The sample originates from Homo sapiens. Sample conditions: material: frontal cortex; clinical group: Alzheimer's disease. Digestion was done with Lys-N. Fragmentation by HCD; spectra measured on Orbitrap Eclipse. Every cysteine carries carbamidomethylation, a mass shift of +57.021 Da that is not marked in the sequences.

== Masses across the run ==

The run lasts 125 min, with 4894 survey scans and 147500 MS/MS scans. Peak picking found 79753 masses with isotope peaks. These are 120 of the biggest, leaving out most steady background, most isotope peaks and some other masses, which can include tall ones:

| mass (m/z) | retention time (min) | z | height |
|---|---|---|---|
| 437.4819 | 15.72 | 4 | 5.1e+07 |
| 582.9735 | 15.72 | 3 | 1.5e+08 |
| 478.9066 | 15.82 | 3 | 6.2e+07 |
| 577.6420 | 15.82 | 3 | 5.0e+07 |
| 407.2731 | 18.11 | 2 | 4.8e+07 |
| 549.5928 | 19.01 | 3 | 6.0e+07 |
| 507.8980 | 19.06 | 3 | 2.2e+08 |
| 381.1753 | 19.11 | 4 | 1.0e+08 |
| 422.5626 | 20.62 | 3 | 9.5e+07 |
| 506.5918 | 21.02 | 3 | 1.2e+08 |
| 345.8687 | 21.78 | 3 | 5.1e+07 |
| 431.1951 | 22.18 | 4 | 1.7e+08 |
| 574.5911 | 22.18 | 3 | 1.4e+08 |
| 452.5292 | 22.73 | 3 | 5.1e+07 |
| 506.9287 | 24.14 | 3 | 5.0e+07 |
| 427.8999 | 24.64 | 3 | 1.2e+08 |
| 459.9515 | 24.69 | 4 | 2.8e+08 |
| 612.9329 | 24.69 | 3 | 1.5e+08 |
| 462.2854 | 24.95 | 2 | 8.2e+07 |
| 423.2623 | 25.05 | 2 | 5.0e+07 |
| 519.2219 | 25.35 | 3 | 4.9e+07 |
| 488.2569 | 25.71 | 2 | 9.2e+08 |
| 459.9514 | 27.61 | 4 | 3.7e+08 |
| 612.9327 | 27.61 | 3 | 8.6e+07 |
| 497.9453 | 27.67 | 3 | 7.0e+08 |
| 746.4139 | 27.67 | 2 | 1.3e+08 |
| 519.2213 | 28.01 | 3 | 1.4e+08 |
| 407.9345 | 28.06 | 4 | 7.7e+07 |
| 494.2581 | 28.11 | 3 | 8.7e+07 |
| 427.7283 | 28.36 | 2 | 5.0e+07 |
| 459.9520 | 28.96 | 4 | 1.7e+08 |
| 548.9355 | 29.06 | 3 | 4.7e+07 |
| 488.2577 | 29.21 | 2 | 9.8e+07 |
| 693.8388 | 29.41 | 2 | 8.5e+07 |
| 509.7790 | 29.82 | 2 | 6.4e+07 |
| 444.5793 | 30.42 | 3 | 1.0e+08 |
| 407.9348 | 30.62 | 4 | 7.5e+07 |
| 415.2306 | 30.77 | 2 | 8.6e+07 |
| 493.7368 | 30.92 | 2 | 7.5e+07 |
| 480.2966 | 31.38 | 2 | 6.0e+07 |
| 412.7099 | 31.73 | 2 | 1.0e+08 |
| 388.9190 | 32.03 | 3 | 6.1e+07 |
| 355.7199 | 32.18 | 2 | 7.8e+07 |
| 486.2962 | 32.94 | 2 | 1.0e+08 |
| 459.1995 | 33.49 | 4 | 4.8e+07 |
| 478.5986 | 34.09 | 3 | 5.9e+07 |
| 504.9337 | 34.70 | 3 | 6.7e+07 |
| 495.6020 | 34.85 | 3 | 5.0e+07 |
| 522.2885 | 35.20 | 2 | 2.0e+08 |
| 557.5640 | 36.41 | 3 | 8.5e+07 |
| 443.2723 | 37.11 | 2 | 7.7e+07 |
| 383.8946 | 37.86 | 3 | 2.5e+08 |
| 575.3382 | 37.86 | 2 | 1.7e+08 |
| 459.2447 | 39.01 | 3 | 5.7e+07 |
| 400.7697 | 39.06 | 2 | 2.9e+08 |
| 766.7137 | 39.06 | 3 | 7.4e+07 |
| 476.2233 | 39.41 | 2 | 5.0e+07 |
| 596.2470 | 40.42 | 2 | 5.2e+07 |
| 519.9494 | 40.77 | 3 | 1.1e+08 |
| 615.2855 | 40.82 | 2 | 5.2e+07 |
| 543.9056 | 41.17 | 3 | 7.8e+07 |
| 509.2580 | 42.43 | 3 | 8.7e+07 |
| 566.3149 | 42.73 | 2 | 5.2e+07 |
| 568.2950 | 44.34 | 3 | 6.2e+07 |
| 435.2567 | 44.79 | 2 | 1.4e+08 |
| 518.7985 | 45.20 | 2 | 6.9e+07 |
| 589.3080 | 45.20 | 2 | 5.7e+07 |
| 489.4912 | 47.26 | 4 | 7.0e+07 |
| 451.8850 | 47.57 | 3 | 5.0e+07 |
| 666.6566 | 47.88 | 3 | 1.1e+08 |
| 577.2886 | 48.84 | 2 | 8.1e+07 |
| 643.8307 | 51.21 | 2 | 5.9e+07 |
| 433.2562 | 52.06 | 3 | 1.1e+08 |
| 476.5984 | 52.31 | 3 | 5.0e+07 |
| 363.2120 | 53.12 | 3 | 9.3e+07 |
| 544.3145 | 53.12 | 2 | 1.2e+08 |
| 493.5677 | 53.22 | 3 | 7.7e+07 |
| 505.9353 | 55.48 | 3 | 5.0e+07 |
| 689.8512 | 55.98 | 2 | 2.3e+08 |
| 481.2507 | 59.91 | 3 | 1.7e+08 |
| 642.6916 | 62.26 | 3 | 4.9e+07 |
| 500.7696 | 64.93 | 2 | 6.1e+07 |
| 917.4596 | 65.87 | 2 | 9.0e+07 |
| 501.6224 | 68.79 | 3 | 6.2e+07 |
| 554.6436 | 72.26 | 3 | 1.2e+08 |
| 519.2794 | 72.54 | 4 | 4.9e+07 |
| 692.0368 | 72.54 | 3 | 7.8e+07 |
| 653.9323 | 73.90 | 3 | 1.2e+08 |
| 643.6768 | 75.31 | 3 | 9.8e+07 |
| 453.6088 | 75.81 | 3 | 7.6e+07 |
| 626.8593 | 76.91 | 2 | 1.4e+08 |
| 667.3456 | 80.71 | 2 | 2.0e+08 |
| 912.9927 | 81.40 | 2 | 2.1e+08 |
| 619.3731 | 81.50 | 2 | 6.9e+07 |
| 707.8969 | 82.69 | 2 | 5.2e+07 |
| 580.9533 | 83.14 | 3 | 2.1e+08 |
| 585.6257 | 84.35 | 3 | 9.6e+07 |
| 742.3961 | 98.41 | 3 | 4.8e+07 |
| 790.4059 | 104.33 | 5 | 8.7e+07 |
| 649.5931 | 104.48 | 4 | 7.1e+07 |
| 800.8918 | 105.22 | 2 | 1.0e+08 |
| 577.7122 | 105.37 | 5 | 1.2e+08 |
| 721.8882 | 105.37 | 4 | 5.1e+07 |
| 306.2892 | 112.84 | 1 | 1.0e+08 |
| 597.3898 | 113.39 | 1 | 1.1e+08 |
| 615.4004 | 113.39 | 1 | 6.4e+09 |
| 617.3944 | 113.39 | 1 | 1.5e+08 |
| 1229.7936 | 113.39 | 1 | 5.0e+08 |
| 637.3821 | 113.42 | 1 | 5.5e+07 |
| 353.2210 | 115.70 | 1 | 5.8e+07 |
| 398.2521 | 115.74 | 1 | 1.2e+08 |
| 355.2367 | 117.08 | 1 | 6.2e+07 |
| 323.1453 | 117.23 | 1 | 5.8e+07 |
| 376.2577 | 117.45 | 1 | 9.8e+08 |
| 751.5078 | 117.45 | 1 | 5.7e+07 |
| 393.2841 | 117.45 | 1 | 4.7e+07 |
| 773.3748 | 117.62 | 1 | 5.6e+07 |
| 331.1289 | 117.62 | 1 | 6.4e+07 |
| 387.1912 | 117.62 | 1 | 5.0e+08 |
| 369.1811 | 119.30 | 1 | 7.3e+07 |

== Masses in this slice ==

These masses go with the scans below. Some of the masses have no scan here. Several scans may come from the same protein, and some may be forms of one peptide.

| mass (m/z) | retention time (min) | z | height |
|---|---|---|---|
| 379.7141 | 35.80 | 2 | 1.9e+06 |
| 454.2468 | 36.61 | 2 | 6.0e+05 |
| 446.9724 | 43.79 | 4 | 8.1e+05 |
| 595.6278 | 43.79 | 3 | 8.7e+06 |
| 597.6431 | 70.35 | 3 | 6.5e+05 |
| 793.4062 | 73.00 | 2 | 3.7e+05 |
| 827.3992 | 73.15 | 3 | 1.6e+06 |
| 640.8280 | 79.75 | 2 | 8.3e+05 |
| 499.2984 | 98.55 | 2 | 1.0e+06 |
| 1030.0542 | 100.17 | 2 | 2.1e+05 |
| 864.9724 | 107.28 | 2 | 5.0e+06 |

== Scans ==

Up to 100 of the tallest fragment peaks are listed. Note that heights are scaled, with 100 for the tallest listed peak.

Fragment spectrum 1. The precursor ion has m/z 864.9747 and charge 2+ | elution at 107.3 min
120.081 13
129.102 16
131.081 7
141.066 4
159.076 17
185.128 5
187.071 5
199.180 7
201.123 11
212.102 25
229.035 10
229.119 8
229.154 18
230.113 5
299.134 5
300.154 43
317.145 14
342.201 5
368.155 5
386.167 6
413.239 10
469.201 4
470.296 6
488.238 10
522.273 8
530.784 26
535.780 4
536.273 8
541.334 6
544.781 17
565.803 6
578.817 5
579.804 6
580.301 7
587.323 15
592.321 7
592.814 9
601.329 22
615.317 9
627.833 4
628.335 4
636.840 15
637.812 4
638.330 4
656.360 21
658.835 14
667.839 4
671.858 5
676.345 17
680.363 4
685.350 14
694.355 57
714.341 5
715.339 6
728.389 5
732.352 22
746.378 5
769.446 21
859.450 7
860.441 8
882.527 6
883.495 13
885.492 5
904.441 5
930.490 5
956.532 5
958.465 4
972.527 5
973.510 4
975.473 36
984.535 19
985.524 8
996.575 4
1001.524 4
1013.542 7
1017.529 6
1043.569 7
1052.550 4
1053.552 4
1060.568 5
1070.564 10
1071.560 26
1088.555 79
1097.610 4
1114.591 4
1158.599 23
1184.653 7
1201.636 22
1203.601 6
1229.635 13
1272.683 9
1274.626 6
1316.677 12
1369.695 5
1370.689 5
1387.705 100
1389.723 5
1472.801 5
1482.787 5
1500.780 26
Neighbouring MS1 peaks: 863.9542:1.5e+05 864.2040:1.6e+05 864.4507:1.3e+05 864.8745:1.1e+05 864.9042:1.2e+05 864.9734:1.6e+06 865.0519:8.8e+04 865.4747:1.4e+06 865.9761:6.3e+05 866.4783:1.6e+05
Marked peaks:
mz,ion
229.154,y2
159.076,b2
230.113,b3
317.145,b4
732.352,b8
860.441,b9
975.473,b10
488.238,b10++
1088.555,b11
544.781,b11++
1201.636,b12
601.329,b12++
1272.683,b13
636.840,b13++
1387.705,b14
694.355,b14++
1500.780,b15
141.066,b2-H2O
212.102,b3-H2O
299.134,b4-H2O
386.167,b5-H2O
714.341,b8-H2O
535.780,b11-H2O++
536.273,b11-NH3++
592.321,b12-H2O++
592.814,b12-NH3++
627.833,b13-H2O++
628.335,b13-NH3++
1369.695,b14-H2O
1370.689,b14-NH3
685.350,b14-H2O++
1482.787,b15-H2O
131.081,a2
1472.801,a15
185.128,int(LA)
187.071,int(AD)
201.123,int(DI-CO)
229.119,int(DI)
300.154,int(LAD)
342.201,int(DIL)
413.239,int(DILA)
470.296,int(LKDI)
Top hit: ASASSTNLKDILADLIP (probable, 90%)

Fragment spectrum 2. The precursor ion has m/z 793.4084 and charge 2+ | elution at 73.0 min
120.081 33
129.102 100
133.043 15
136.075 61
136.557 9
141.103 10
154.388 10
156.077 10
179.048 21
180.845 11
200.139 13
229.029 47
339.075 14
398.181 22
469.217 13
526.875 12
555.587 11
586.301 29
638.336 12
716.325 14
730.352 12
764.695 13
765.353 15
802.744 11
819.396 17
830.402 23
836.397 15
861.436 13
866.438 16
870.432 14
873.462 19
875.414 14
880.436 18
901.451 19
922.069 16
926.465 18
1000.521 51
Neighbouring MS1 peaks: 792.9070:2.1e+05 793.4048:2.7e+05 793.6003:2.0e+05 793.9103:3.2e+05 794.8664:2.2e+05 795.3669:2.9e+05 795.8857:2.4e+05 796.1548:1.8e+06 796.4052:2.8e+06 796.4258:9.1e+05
Marked peaks:
mz,ion
586.301,y5
200.139,b2
901.451,b9
1000.521,b10
873.462,a9
398.181,int(PWN)
469.217,int(PWNA)
136.075,Y immonium
Top hit: KAAYNPGQAVPWNAV (probable, 90%)

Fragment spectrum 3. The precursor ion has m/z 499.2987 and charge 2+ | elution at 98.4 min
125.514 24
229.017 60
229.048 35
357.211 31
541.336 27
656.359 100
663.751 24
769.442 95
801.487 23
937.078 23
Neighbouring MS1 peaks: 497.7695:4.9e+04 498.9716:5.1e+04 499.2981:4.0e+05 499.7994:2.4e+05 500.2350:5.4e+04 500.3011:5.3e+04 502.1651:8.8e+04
Compared with scan 1, the neutral mass is about 731.35 Da lighter. Shifted by that mass: scan 1's b11 to 357.211 (b3 here), b13 to 541.336 (b5 here), b14 to 656.359 (b6 here), b15 to 769.442 (b7 here).
Marked peaks:
mz,ion
357.211,b3
541.336,b5
656.359,b6
769.442,b7
Top hit: KDILADLIP (confident, 99%)

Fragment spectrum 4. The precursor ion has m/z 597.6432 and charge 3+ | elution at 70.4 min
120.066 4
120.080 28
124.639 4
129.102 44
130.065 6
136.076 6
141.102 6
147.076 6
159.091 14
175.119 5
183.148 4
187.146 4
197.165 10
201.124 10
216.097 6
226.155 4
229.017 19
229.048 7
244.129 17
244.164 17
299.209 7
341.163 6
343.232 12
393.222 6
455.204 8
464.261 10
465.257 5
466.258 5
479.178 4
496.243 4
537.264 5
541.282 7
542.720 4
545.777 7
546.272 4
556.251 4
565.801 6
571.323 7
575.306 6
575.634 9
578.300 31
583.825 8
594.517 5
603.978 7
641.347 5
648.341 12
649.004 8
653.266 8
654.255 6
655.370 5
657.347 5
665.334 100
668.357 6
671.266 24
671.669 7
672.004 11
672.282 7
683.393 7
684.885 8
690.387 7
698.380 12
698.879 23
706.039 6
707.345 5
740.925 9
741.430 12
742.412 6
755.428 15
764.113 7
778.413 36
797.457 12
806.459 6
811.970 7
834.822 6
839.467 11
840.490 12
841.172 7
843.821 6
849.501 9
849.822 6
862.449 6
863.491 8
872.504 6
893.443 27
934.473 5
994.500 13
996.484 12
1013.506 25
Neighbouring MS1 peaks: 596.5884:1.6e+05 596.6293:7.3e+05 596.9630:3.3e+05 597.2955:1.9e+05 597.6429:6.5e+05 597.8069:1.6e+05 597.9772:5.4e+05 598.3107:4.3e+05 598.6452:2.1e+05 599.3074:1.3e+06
Marked peaks:
mz,ion
393.222,y3
464.261,y4
578.300,y5
665.334,y6
778.413,y7
893.443,y8
994.500,y9
343.232,b3
683.393,b6
1013.506,b9
545.777,y10-H2O++
996.484,b9-NH3
455.204,int(PGWN)
556.251,int(PGWNT)
120.080,F immonium
159.091,W immonium
Top hit: KTLPGWNTDISNARAF (confident, 99%)

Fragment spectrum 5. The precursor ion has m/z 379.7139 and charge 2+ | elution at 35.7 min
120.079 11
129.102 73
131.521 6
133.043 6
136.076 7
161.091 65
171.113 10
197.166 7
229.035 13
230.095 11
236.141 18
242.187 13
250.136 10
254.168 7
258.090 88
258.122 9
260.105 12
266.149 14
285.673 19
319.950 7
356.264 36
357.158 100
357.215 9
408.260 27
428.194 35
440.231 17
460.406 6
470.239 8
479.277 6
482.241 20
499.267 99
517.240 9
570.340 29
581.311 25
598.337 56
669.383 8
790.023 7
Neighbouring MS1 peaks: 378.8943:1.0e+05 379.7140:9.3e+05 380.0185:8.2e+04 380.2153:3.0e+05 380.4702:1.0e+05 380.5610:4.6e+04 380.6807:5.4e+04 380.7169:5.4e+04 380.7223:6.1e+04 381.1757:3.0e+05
Marked peaks:
mz,ion
161.091,y2
517.240,y5
242.187,b2
499.267,b4
250.136,b4++
598.337,b5
669.383,b6
482.241,b4-NH3
581.311,b5-NH3
570.340,a5
357.158,int(PCV)
428.194,int(PCVA)
470.239,int(LPCV)
133.043,C(cam) immonium
Top hit: KLPCVAA (probable, 95%)

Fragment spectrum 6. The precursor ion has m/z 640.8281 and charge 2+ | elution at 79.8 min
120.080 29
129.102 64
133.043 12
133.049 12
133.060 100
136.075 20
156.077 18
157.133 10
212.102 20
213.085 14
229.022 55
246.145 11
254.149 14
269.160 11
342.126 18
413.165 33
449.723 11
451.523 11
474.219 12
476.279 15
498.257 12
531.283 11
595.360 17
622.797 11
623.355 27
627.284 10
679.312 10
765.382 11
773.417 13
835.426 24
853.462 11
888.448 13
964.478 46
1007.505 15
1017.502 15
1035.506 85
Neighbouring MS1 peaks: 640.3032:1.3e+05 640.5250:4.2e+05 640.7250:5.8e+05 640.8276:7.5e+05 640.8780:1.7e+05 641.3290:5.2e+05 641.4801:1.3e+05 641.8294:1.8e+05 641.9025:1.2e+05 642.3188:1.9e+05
Marked peaks:
mz,ion
133.060,y1
246.145,y2
476.279,b4
623.355,b5
835.426,b7
964.478,b8
1035.506,b9
1017.502,b9-H2O
595.360,a5
213.085,int(PD)
342.126,int(PDE)
413.165,int(PDEA)
120.080,F immonium
Top hit: KSLFFPDEAIN (confident, 99%)

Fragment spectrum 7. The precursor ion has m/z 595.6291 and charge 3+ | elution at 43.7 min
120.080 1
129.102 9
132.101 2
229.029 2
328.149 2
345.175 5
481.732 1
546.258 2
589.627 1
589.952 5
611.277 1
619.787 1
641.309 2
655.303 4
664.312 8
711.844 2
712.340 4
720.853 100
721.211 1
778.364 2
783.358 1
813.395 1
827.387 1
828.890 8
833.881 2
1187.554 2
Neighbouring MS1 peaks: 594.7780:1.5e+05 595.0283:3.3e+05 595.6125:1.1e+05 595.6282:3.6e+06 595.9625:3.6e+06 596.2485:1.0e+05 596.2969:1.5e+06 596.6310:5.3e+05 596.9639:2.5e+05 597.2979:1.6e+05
Marked peaks:
mz,ion
132.101,y1
1187.554,y9
720.853,y11++
778.364,y12++
828.890,y13++
345.175,b3
827.387,b13++
711.844,y11-H2O++
712.340,y11-NH3++
328.149,b3-NH3
783.358,b12-NH3++
589.627,prec-H2O+++
589.952,prec-NH3+++
120.080,F immonium
Top hit: KTDPRYTCQREFAL (probable, 90%)

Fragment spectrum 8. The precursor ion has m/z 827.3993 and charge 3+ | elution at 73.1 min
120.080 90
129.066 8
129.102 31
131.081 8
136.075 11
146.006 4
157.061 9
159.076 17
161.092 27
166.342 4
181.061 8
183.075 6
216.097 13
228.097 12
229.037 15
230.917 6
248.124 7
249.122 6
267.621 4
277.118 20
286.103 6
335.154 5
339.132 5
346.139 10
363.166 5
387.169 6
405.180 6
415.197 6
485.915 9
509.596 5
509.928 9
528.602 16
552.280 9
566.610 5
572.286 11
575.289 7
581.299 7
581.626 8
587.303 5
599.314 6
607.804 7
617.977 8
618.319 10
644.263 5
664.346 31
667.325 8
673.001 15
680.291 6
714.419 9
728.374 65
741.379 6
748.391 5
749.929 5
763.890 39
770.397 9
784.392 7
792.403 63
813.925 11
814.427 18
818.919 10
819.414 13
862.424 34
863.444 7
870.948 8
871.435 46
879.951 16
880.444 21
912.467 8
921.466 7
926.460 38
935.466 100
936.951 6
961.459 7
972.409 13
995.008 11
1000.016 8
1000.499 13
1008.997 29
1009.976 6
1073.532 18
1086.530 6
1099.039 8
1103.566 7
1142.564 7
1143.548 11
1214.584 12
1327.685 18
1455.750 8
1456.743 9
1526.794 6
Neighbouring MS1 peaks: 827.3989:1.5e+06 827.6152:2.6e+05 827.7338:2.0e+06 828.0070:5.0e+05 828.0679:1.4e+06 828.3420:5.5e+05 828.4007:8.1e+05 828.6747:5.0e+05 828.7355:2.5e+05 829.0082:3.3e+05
Marked peaks:
mz,ion
161.092,y2
248.124,y3
335.154,y4
1143.548,b10
572.286,b10++
1214.584,b11
607.804,b11++
1327.685,b12
664.346,b12++
1455.750,b13
728.374,b13++
1526.794,b14
763.890,b14++
792.403,b15++
871.435,b17++
935.466,b18++
1008.997,b19++
1073.532,b20++
818.919,b16-H2O++
819.414,b16-NH3++
862.424,b17-H2O++
926.460,b18-H2O++
1000.499,b19-NH3++
129.066,int(AG)
131.081,int(AS-CO)
159.076,int(AS)
216.097,int(SQ)
249.122,int(FE-CO)
277.118,int(FE)
363.166,int(SQF)
405.180,int(QFE)
120.080,F immonium
1456.743,b13 isotope
Top hit: KLSELDDRADALQAGASQFESSAA (confident, 99%)

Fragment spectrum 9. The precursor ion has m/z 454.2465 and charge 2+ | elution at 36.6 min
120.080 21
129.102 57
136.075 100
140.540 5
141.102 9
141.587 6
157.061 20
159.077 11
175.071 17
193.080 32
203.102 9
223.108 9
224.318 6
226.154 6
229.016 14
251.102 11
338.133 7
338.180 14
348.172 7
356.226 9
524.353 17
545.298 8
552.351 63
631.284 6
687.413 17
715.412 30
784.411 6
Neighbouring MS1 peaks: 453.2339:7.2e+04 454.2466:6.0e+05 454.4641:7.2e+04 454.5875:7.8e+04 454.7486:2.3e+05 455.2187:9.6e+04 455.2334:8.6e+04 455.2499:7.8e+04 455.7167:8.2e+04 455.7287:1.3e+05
Marked peaks:
mz,ion
193.080,y2
356.226,b4
552.351,b6
715.412,b7
175.071,y2-H2O
338.133,y3-H2O
524.353,a6
223.108,int(YS-CO)
251.102,int(YS)
136.075,Y immonium
Top hit: KGIGPVYSS (probable, 90%)

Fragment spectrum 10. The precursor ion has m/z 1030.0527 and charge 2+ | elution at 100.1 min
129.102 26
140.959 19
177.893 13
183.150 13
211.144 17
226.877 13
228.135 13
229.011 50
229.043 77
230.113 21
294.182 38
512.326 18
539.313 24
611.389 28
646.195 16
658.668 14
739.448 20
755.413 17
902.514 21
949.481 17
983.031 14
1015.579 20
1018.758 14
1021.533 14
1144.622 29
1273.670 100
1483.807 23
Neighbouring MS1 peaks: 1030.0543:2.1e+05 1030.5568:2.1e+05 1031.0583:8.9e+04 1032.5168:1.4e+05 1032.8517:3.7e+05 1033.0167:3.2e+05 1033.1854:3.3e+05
Marked peaks:
mz,ion
512.326,b5
611.389,b6
739.448,b7
902.514,b8
1015.579,b9
1144.622,b10
1273.670,b11
1483.807,b13
230.113,y3-H2O
1021.533,prec-NH3++
183.150,int(PL-CO)
211.144,int(PL)
228.135,int(VQ)
Top hit: KAQALVQYLEEPLTQVAAS (probable, 90%)

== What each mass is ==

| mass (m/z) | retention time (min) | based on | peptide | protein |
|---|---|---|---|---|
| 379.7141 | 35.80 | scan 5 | KLPCVAA | CS |
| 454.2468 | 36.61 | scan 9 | KGIGPVYSS | ADSS2 |
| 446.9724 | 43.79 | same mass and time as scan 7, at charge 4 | KTDPRYTCQREFAL | CS |
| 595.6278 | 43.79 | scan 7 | KTDPRYTCQREFAL | CS |
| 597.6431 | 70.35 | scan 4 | KTLPGWNTDISNARAF | ADSS2 |
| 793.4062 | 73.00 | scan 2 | KAAYNPGQAVPWNAV | CCAR2 |
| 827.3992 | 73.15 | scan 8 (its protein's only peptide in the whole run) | KLSELDDRADALQAGASQFESSAA | VAMP1 (rests on one peptide) |
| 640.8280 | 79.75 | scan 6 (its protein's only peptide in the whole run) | KSLFFPDEAIN | GCLC (rests on one peptide) |
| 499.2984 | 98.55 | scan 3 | KDILADLIP | CS |
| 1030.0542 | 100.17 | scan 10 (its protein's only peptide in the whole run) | KAQALVQYLEEPLTQVAAS | LAMTOR2 (rests on one peptide) |
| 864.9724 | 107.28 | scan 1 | ASASSTNLKDILADLIP | CS |

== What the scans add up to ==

- Scans 1, 3, 5 and 7: 4 peptides of Citrate synthase, mitochondrial (CS, O75390). These scans cover residues 26-42, 208-214 and 352-365 of its 466 residues.
- Scans 4 and 9: 2 peptides of Adenylosuccinate synthetase isozyme 2 (ADSS2, P30520). These scans cover residues 164-172 and 403-418 of its 456 residues.